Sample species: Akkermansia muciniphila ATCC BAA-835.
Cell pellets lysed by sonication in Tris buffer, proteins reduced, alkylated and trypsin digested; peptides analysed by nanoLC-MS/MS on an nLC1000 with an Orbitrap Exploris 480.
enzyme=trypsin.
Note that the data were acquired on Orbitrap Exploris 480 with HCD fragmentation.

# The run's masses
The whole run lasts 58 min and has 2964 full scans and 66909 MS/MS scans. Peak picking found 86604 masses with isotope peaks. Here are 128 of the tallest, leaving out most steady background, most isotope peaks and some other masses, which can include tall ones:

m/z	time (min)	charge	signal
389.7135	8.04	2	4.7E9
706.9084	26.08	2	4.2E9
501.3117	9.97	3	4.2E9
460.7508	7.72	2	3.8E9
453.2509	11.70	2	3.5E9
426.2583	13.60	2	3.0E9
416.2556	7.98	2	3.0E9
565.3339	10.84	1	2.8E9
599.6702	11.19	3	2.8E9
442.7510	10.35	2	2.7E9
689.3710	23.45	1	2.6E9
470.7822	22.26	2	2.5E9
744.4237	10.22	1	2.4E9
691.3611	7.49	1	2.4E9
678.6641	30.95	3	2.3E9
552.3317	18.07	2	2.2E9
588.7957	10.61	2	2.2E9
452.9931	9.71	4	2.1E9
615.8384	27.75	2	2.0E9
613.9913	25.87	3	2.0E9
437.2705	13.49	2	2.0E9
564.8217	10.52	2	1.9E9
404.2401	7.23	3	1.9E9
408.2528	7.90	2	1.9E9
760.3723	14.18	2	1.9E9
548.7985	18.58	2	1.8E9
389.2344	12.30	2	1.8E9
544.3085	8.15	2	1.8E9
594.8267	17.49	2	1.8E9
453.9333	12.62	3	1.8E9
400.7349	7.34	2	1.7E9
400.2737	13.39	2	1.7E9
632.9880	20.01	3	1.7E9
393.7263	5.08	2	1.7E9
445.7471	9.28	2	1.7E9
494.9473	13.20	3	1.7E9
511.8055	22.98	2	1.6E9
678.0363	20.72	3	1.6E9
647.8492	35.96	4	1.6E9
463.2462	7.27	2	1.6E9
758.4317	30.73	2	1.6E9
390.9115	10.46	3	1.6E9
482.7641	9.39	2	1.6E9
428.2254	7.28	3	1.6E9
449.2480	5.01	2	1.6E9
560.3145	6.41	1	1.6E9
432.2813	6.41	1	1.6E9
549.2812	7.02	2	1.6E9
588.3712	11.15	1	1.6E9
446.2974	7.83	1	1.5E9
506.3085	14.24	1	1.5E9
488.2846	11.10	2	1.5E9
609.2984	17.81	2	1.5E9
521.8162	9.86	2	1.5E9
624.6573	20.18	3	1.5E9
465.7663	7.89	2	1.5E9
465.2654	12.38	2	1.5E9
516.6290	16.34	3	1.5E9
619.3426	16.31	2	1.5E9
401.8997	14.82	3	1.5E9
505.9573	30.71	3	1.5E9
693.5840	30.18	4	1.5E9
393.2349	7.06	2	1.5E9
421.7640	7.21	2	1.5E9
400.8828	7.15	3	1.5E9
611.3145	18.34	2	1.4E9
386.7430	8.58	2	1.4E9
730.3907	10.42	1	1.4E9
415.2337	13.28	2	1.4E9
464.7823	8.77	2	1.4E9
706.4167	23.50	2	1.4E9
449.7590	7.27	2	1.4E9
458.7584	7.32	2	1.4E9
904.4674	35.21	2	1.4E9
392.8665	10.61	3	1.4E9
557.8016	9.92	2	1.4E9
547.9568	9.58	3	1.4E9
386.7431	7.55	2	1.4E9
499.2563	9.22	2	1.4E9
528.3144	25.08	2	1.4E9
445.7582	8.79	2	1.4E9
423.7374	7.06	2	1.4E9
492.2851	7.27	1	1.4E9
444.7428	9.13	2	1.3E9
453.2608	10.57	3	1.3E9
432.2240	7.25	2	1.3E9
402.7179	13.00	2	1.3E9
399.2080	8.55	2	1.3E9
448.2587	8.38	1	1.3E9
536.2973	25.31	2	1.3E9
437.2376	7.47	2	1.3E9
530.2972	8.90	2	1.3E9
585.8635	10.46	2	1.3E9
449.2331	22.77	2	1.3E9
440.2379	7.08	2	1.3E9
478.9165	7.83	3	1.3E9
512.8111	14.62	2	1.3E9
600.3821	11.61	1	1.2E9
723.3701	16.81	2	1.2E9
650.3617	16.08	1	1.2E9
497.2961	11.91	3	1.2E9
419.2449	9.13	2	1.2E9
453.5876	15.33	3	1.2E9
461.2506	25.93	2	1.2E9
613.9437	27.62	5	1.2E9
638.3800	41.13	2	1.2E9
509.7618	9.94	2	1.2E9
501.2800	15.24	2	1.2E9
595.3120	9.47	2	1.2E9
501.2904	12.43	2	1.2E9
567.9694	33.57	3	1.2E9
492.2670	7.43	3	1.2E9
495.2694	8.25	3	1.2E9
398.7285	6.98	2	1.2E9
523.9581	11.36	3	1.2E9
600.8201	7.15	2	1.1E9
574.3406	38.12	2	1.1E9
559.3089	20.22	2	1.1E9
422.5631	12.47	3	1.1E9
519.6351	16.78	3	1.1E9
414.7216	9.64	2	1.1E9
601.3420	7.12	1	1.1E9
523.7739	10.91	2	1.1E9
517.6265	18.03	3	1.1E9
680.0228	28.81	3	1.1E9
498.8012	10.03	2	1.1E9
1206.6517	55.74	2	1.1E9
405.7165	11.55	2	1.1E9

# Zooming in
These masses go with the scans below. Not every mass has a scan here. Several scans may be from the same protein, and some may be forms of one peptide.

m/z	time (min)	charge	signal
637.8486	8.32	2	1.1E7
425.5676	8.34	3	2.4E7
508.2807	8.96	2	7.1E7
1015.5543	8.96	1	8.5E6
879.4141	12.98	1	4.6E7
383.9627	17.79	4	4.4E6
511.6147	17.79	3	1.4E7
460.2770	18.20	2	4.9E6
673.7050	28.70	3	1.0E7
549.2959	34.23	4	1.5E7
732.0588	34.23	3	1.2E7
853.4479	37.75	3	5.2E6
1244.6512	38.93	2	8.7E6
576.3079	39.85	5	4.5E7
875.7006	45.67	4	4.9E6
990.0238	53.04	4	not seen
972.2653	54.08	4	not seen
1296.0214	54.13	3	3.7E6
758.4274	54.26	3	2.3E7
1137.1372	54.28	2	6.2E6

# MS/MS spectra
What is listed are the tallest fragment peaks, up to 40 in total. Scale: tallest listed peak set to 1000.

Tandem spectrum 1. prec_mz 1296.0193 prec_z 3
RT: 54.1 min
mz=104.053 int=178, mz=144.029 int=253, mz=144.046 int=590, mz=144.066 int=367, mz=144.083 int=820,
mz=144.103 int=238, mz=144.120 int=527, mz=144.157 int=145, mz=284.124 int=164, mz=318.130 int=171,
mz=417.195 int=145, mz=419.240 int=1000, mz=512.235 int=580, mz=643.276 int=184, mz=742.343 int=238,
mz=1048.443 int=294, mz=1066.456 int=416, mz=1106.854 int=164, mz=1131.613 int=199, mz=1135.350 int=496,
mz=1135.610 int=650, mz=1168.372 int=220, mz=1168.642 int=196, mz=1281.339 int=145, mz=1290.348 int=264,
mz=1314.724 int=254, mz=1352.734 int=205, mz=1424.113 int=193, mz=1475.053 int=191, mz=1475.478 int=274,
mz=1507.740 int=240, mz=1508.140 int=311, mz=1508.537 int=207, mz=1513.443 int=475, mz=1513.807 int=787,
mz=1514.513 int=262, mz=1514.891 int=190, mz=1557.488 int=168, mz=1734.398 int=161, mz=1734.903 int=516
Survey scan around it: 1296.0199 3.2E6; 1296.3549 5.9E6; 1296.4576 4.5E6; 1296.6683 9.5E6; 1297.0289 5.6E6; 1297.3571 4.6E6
Sequence: LGAAAPTGLFWGTRTLLQMLRQTPGSVPCGTAVDFPR 60%
Source protein: Beta-hexosaminidase Amuc_2136 (Amuc_2136, B2UPR7), if the peptide is right
Peaks accounted for:
419.240,y3
1734.903,b34²⁺ isotope
1290.348,parent-NH3³⁺
104.053,imm. M
1734.398,b34²⁺

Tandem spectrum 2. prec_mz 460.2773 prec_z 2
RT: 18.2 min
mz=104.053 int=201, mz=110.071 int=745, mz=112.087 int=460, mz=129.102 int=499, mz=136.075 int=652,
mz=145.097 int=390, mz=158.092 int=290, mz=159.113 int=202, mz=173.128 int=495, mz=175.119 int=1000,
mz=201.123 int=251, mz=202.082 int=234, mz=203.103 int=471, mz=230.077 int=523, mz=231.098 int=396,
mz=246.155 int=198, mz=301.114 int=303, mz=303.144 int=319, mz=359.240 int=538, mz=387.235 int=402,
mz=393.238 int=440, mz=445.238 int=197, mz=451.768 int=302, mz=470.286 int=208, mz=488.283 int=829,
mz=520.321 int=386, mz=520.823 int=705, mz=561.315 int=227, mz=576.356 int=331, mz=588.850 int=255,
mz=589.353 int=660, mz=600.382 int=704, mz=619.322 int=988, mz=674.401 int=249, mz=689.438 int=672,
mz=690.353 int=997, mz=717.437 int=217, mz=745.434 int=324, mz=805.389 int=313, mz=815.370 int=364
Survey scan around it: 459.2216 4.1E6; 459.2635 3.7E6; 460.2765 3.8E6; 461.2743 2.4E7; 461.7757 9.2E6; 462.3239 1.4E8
Sequence: YRLQIAR 95%
Source protein: Beta-hexosaminidase Amuc_2136 (Amuc_2136, B2UPR7)
Peaks accounted for:
175.119,y1
600.382,y5
136.075,imm. Y
359.240,y3
112.087,imm. R-NH3
745.434,b6
303.144,b2-NH3
451.768,parent-NH3²⁺
158.092,y1-NH3
674.401,b5
561.315,b4
717.437,a6
246.155,y2

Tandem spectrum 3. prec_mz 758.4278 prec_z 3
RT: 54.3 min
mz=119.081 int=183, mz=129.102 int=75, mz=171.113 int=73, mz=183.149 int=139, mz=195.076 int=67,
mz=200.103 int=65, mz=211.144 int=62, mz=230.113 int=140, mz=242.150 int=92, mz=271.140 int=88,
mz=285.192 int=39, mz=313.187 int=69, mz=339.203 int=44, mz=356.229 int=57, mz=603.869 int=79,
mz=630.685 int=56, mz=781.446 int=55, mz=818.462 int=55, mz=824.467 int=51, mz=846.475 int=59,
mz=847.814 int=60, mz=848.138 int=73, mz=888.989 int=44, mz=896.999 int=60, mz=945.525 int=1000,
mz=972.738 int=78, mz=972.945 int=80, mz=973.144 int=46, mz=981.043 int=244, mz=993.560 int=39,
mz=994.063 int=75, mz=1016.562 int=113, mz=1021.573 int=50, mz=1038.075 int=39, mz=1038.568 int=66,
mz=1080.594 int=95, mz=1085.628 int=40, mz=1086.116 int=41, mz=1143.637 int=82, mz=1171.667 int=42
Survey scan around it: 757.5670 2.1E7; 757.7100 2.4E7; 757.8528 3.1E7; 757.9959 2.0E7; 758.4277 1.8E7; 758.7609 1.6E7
Sequence: LGAAAPTGLFWGTRTLLQMLR 90%
Source protein: Beta-hexosaminidase Amuc_2136 (Amuc_2136, B2UPR7)
Peaks accounted for:
945.525,y16²⁺
981.043,y17²⁺
1016.562,y18²⁺
1080.594,y20²⁺
242.150,b3
271.140,GAAA internal
171.113,b2
313.187,b4
200.103,GAA internal
896.999,y15²⁺
846.475,y14²⁺
1171.667,y10-NH3
285.192,a4

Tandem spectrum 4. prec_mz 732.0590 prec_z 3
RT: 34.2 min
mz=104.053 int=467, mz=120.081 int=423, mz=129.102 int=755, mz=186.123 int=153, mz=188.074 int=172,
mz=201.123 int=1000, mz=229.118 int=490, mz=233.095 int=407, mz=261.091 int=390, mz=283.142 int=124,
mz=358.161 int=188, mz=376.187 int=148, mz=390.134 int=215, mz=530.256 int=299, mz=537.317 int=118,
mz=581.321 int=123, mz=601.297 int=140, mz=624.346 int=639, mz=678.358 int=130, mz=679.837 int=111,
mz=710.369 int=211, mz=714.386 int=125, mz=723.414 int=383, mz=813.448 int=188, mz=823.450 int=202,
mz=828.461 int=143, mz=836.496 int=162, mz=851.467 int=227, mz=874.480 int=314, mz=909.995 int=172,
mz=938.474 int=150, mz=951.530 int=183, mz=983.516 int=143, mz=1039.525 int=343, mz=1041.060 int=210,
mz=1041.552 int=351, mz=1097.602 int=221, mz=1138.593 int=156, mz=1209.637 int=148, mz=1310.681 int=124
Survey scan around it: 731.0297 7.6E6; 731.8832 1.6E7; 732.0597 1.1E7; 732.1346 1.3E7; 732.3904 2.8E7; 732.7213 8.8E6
Sequence: DLFYTKKEFADLVSYARK 90%
Source protein: Beta-hexosaminidase Amuc_2136 (Amuc_2136, B2UPR7)
Peaks accounted for:
201.123,a2
129.102,y1-H2O
624.346,y5
229.118,b2
120.081,imm. F
723.414,y6
951.530,y8
909.995,y15²⁺
836.496,y7
376.187,b3
983.516,y16²⁺
828.461,y14²⁺
537.317,y4
679.837,b11²⁺
Likely co-fragmented peptide: MEEVEIIGIKDTQKTAVTDIEMFRK [z=4] - b2 261.091, b3 390.134, y4 581.321, y5 710.369, y6 823.450, y7 938.474, y8 1039.525, y9 1138.593, y10 1209.637, y11 1310.681

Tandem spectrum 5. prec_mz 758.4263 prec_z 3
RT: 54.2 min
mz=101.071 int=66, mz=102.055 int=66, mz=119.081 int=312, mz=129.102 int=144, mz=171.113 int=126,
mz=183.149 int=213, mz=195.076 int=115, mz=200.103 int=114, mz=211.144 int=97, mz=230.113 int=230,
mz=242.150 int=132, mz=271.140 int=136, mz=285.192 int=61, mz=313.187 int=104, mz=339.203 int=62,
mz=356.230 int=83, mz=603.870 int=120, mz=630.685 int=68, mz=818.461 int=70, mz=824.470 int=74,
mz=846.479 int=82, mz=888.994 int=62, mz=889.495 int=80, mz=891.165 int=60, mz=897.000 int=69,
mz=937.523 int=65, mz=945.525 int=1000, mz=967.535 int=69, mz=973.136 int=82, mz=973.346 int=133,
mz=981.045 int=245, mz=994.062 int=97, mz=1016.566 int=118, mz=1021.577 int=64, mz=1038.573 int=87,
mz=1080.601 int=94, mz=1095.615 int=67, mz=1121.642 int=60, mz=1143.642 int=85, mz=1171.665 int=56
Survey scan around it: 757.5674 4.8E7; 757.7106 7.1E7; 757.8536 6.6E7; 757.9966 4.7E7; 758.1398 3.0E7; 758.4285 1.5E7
The same precursor as scan 3 and at about the same time. The peaks in common include scan 3's b3, b4, y14²⁺, y15²⁺, y16²⁺, y17²⁺, y18²⁺ and y20²⁺.
Sequence: LGAAAPTGLFWGTRTLLQMLR 90%
Source protein: Beta-hexosaminidase Amuc_2136 (Amuc_2136, B2UPR7)
Peaks accounted for:
945.525,y16²⁺
981.045,y17²⁺
271.140,GAAA internal
242.150,b3
171.113,b2
1016.566,y18²⁺
200.103,GAA internal
313.187,b4
1080.601,y20²⁺
846.479,y14²⁺
897.000,y15²⁺
101.071,imm. Q
285.192,a4
1171.665,y10-NH3

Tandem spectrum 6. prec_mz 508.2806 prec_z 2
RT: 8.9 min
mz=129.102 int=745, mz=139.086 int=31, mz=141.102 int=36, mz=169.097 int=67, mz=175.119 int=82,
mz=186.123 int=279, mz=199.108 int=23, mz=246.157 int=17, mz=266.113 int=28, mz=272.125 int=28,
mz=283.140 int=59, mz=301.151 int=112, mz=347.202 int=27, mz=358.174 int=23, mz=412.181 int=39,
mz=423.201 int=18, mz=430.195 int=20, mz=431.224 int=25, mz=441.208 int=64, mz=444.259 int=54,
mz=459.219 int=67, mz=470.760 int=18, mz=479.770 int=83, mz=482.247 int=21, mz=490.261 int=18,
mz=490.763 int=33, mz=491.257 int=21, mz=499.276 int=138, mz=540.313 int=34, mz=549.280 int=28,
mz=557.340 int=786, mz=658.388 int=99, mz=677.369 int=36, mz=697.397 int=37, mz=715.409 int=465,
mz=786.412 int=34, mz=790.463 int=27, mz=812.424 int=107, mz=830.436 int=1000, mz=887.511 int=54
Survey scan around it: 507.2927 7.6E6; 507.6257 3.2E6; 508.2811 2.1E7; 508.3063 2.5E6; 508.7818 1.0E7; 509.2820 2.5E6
Sequence: GKDGTPLTAR 99%
Source protein: Beta-hexosaminidase Amuc_2136 (Amuc_2136, B2UPR7)
Peaks accounted for:
830.436,y8
557.340,y5
715.409,y7
186.123,b2
499.276,parent-H2O²⁺
301.151,b3
812.424,y8-H2O
658.388,y6
479.770,y9²⁺
175.119,y1
459.219,b5
169.097,b2-NH3
441.208,b5-H2O
283.140,b3-H2O
697.397,y7-H2O
540.313,y5-NH3
347.202,y3
431.224,a5
358.174,b4
199.108,TP internal
470.760,y9-H2O²⁺
246.157,y2

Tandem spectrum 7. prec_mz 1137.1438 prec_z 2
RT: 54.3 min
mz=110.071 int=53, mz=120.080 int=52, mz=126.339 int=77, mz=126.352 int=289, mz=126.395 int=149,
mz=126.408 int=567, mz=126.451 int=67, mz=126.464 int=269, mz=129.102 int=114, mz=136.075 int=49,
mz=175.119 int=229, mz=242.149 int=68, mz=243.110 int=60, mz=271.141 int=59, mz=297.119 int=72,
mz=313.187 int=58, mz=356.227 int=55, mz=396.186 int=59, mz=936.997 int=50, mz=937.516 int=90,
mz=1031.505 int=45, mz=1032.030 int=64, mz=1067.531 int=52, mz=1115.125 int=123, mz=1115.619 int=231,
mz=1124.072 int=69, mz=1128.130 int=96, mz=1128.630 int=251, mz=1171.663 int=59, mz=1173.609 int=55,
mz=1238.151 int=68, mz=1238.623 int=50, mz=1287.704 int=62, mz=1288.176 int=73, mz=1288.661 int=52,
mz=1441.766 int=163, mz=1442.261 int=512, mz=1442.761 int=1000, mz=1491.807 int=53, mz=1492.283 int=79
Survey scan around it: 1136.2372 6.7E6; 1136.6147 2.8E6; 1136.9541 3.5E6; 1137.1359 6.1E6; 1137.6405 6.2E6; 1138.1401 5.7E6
Sequence: LGAAAPTGLFWGTRTLLQMLR 60%
Source protein: Beta-hexosaminidase Amuc_2136 (Amuc_2136, B2UPR7), if the peptide is right
Peaks accounted for:
1128.630,parent-NH3²⁺
175.119,y1
1128.130,parent-H2O²⁺
242.149,b3
1171.663,y10-NH3
313.187,b4
120.080,imm. F
936.997,y16-NH3²⁺

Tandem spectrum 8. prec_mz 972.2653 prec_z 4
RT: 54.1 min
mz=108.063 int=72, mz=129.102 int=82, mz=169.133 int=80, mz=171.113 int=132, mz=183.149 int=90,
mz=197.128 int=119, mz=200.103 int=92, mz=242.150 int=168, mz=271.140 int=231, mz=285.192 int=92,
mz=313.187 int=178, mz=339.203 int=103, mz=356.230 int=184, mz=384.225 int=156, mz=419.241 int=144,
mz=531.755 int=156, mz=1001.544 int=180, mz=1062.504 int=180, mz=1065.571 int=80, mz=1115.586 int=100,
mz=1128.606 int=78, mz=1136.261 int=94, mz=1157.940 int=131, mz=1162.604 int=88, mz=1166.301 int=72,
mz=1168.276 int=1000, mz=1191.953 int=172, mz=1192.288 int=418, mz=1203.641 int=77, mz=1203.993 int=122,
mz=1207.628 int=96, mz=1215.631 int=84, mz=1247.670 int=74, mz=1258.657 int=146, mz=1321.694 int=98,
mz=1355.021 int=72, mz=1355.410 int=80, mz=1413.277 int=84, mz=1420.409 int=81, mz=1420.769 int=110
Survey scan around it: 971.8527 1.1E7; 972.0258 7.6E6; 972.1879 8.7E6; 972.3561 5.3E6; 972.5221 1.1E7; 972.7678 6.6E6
Compared with scan 3, the neutral mass is about 1612.77 Da heavier. Shared peaks include scan 3's b2, b3 and b4.
Sequence: LGAAAPTGLFWGTRTLLQMLRQTPGSVPCGTAVDFPR 60%
Source protein: Beta-hexosaminidase Amuc_2136 (Amuc_2136, B2UPR7), if the peptide is right
Peaks accounted for:
1168.276,y32³⁺
1192.288,y33³⁺ isotope
271.140,GAAA internal
356.230,a5
1062.504,y10
313.187,b4
1191.953,y33³⁺
242.150,b3
531.755,y10²⁺
384.225,b5
419.241,y3
171.113,b2
197.128,VP internal
200.103,GAA internal
285.192,a4
1215.631,y34³⁺
169.133,VP-CO internal

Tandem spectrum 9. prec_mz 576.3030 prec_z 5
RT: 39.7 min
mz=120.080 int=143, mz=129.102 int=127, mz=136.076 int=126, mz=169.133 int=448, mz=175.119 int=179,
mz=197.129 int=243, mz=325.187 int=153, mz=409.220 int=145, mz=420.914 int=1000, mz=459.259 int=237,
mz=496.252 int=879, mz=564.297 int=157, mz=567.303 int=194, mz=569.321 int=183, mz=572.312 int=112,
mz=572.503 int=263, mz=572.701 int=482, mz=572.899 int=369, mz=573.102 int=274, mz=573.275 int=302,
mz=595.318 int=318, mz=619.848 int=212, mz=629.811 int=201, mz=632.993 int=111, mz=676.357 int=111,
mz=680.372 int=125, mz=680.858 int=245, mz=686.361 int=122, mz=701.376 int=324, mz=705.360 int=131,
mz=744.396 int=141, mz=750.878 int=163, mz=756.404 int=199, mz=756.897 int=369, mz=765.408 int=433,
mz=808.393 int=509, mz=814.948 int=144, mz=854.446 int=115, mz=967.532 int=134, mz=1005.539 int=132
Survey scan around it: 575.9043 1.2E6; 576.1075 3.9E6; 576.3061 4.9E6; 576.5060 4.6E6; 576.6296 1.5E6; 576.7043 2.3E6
Sequence: DGTPLTARDLFYTKKEFADLVSYAR 90%
Source protein: Beta-hexosaminidase Amuc_2136 (Amuc_2136, B2UPR7)
Peaks accounted for:
496.252,y4
572.701,parent-H2O⁵⁺
572.899,parent-NH3⁵⁺
595.318,y5
573.102,parent-NH3⁵⁺ isotope
175.119,y1
564.297,y14³⁺
409.220,y3
120.080,imm. F
136.076,imm. Y
854.446,b15²⁺

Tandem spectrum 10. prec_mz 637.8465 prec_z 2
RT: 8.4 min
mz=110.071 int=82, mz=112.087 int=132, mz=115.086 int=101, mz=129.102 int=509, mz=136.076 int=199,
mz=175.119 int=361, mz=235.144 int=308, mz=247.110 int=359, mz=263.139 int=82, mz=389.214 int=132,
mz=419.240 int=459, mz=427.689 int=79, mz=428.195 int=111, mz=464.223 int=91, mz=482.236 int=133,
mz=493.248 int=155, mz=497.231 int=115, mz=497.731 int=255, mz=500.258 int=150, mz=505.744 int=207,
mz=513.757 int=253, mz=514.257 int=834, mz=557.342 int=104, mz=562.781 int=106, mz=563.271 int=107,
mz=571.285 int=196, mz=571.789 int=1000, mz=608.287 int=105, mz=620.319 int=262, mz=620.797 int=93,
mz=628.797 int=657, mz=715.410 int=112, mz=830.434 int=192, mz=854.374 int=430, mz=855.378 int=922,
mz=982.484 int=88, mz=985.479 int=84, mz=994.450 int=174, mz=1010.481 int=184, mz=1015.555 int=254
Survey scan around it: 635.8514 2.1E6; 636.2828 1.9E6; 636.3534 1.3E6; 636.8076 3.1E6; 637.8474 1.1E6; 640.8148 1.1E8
Compared with scan 6, the neutral mass is about 259.13 Da heavier. Shared peaks include that scan's y1, y5, y7 and y8.
Sequence: MKGKDGTPLTAR 90%
Source protein: Beta-hexosaminidase Amuc_2136 (Amuc_2136, B2UPR7)
Peaks accounted for:
175.119,y1
1015.555,y10
830.434,y8
112.087,imm. R-NH3
715.410,y7
557.342,y5

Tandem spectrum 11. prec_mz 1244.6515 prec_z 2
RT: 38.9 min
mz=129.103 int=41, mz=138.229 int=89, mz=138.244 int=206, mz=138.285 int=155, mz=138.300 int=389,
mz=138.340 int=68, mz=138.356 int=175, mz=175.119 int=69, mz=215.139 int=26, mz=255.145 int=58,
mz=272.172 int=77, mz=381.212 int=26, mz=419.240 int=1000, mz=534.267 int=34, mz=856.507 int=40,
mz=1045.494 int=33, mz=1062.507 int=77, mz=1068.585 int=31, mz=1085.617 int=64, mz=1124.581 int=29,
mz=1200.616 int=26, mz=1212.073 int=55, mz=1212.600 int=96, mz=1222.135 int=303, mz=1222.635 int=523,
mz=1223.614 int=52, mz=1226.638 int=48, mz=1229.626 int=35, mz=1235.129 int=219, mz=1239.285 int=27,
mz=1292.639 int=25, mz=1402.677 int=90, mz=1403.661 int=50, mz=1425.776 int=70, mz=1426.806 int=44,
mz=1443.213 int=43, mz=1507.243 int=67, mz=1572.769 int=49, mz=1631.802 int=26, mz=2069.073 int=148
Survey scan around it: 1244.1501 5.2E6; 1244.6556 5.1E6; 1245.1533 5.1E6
Sequence: TLLQMLRQTPGSVPCGTAVDFPR picked at isotope +1 90%
Source protein: Beta-hexosaminidase Amuc_2136 (Amuc_2136, B2UPR7)
Peaks accounted for:
419.240,y3
1402.677,y14
1062.507,y10
272.172,y2
1425.776,b13
175.119,y1
1085.617,b9
255.145,y2-NH3
856.507,b7
534.267,y4
1068.585,b9-NH3
215.139,b2

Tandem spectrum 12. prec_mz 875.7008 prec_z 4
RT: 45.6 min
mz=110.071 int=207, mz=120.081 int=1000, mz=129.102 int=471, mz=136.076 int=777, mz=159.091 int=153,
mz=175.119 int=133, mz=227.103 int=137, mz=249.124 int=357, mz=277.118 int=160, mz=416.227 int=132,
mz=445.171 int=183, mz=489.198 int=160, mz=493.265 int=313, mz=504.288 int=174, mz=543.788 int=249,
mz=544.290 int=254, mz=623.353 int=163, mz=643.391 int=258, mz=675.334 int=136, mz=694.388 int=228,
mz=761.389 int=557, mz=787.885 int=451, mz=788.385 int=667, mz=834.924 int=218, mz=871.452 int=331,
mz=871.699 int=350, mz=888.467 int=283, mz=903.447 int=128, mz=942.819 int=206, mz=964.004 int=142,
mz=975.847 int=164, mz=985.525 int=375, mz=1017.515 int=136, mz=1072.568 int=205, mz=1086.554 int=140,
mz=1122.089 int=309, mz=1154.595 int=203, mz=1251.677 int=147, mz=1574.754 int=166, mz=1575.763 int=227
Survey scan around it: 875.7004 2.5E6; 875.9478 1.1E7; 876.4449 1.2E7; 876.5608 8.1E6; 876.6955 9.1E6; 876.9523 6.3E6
Sequence: EFADLVSYARKYGVNIVPEFDTPGHALSFTR 90%
Source protein: Beta-hexosaminidase Amuc_2136 (Amuc_2136, B2UPR7)
Peaks accounted for:
120.081,imm. F
136.076,imm. Y
788.385,y14²⁺ isotope
787.885,y14²⁺
985.525,y9
249.124,a2
493.265,y9²⁺
888.467,y8
544.290,y10²⁺ isotope
543.788,y10²⁺
694.388,y6
1575.763,y14 isotope
110.071,imm. H
445.171,b4-H2O
1574.754,y14
623.353,y5
489.198,PEFD internal
277.118,b2
227.103,PE internal
675.334,b6
175.119,y1
416.227,y7²⁺

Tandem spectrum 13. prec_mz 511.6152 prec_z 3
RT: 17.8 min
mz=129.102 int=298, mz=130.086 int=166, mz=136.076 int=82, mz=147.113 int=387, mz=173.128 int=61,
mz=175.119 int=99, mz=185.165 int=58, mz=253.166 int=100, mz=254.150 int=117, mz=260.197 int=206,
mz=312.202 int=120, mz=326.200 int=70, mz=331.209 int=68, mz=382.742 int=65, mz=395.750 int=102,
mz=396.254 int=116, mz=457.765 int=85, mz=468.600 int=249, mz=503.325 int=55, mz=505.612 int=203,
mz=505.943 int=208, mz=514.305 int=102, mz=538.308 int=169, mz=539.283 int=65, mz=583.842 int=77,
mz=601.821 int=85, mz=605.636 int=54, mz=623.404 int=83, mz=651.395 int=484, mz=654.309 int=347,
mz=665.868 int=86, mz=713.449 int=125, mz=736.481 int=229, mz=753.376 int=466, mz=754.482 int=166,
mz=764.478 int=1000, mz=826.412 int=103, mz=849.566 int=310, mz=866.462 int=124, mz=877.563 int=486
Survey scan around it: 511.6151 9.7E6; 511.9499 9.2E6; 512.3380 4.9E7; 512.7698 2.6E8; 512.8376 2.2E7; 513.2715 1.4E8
Sequence: EGYRLQIARDGVR 90%
Source protein: Beta-hexosaminidase Amuc_2136 (Amuc_2136, B2UPR7)
Peaks accounted for:
468.600,y12³⁺
505.943,parent-NH3³⁺
505.612,parent-H2O³⁺
514.305,y9²⁺
175.119,y1
601.821,b10²⁺
457.765,y8²⁺
136.076,imm. Y
583.842,y10-NH3²⁺
331.209,y3
Likely co-fragmented peptide: IRPNGILIK [z=2] - y1 147.113, y2 260.197, b5 538.308, b6 651.395, y7 754.482, b7 764.478, b8 877.563

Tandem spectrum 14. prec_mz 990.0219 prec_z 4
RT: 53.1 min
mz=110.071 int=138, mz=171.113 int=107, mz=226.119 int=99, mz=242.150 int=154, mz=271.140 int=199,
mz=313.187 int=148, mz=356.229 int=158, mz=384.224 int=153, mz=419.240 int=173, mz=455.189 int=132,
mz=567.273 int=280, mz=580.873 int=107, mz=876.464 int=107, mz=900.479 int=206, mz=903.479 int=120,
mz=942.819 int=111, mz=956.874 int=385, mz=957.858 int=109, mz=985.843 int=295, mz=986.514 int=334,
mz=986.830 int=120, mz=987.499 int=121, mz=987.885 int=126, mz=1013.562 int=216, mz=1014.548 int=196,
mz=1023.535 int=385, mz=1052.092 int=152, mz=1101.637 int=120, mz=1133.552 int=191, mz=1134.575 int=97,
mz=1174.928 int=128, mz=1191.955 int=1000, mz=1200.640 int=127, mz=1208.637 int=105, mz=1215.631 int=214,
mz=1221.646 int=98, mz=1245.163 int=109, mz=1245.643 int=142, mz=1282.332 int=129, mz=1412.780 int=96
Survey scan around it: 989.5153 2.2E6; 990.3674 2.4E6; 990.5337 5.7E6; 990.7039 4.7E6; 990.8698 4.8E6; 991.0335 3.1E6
Sequence: LGAAAPTGLFWGTRTLLQMLRQTPGSVPC(+71.04)GTAVDFPR 25%
Source protein: Beta-hexosaminidase Amuc_2136 (Amuc_2136, B2UPR7), if the peptide is right
Peaks accounted for:
1191.955,y32³⁺
986.514,y18²⁺
567.273,y10²⁺
1215.631,y33³⁺
271.140,GAAA internal
419.240,y3
356.229,a5
242.150,b3
384.224,b5
313.187,b4
171.113,b2

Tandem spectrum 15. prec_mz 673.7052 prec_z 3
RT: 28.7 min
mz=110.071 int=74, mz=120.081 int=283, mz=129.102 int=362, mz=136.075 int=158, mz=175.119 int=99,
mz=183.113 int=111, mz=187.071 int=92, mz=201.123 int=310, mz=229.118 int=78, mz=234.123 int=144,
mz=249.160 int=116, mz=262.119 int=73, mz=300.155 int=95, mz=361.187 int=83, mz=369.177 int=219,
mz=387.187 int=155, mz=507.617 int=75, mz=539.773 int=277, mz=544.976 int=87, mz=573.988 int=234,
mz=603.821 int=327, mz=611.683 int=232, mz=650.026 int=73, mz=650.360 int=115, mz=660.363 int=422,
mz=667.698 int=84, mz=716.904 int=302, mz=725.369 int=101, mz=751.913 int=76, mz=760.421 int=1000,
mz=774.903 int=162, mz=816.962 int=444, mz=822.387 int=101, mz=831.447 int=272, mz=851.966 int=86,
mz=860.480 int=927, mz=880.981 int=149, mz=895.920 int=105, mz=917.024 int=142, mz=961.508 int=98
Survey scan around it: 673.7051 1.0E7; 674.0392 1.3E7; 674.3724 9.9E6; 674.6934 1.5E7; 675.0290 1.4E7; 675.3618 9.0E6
Sequence: ADISLSLLKGGNLGREGYR 99%
Source protein: Beta-hexosaminidase Amuc_2136 (Amuc_2136, B2UPR7)
Peaks accounted for:
760.421,y14²⁺
860.480,y16²⁺
816.962,y15²⁺
660.363,y12²⁺
603.821,y11²⁺
201.123,IS internal
716.904,y13²⁺
539.773,y10²⁺
573.988,y16³⁺
611.683,y17³⁺
369.177,b4-H2O
136.075,imm. Y
387.187,b4
917.024,y17²⁺
650.360,y18³⁺ isotope
183.113,IS-H2O internal
175.119,y1
300.155,b3
187.071,b2
851.966,y16-NH3²⁺
667.698,parent-H2O³⁺
229.118,DI internal
751.913,y14-NH3²⁺
650.026,y18³⁺

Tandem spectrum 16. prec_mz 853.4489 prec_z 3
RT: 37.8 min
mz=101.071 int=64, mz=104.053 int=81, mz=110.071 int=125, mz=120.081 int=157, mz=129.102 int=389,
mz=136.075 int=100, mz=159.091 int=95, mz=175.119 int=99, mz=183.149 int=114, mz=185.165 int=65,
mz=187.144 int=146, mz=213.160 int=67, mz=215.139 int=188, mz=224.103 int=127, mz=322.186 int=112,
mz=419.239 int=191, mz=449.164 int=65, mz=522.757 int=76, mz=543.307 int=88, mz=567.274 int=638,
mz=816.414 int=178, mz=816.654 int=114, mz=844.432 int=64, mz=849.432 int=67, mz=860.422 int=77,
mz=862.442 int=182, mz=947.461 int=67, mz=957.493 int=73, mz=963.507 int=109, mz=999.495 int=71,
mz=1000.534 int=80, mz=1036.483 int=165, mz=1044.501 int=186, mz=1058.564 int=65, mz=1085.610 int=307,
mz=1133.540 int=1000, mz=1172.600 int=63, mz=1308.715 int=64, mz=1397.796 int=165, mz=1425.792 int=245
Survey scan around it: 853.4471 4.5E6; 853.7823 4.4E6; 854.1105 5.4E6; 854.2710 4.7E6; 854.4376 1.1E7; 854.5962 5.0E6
Sequence: TLLQMLRQTPGSVPC(+71.04)GTAVDFPR 40%
Source protein: Beta-hexosaminidase Amuc_2136 (Amuc_2136, B2UPR7), if the peptide is right
Peaks accounted for:
1133.540,y10
567.274,y10²⁺
1085.610,b9
1425.792,b13
419.239,y3
215.139,b2
862.442,y8
1036.483,y9
1397.796,a13
120.081,imm. F
187.144,a2
963.507,b18²⁺
175.119,y1
543.307,b9²⁺
104.053,imm. M
1308.715,b12-H2O
101.071,imm. Q
844.432,y8-H2O
1172.600,y21²⁺

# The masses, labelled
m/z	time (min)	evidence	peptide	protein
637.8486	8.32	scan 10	MKGKDGTPLTAR	Amuc_2136
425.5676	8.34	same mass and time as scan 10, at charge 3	MKGKDGTPLTAR	Amuc_2136
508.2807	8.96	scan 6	GKDGTPLTAR	Amuc_2136
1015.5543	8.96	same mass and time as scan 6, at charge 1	GKDGTPLTAR	Amuc_2136
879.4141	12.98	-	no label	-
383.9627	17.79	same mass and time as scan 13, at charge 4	EGYRLQIARDGVR	Amuc_2136
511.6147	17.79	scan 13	EGYRLQIARDGVR	Amuc_2136
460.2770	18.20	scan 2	YRLQIAR	Amuc_2136
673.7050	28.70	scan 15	ADISLSLLKGGNLGREGYR	Amuc_2136
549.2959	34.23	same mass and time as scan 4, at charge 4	DLFYTKKEFADLVSYARK	Amuc_2136
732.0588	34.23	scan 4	DLFYTKKEFADLVSYARK	Amuc_2136
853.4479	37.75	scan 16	TLLQMLRQTPGSVPC(+71.04)GTAVDFPR (only a guess)	Amuc_2136, if the peptide is right
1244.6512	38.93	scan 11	TLLQMLRQTPGSVPCGTAVDFPR picked at isotope +1	Amuc_2136
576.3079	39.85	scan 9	DGTPLTARDLFYTKKEFADLVSYAR	Amuc_2136
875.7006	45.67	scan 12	EFADLVSYARKYGVNIVPEFDTPGHALSFTR	Amuc_2136
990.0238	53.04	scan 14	LGAAAPTGLFWGTRTLLQMLRQTPGSVPC(+71.04)GTAVDFPR (only a guess)	Amuc_2136, if the peptide is right
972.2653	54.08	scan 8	LGAAAPTGLFWGTRTLLQMLRQTPGSVPCGTAVDFPR (uncertain)	Amuc_2136, if the peptide is right
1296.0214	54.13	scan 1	LGAAAPTGLFWGTRTLLQMLRQTPGSVPCGTAVDFPR (uncertain)	Amuc_2136, if the peptide is right
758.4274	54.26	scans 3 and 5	LGAAAPTGLFWGTRTLLQMLR	Amuc_2136
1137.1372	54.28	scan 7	LGAAAPTGLFWGTRTLLQMLR (uncertain)	Amuc_2136, if the peptide is right

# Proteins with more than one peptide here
- Scans 2, 3, 4, 5, 6, 9, 10, 11, 12, 13 and 15: 10 peptides of Beta-hexosaminidase Amuc_2136 (Amuc_2136, B2UPR7). These scans cover residues 167-231 and 301-350 of its 756 residues. Scans 1, 7, 8, 14 and 16 may belong here too.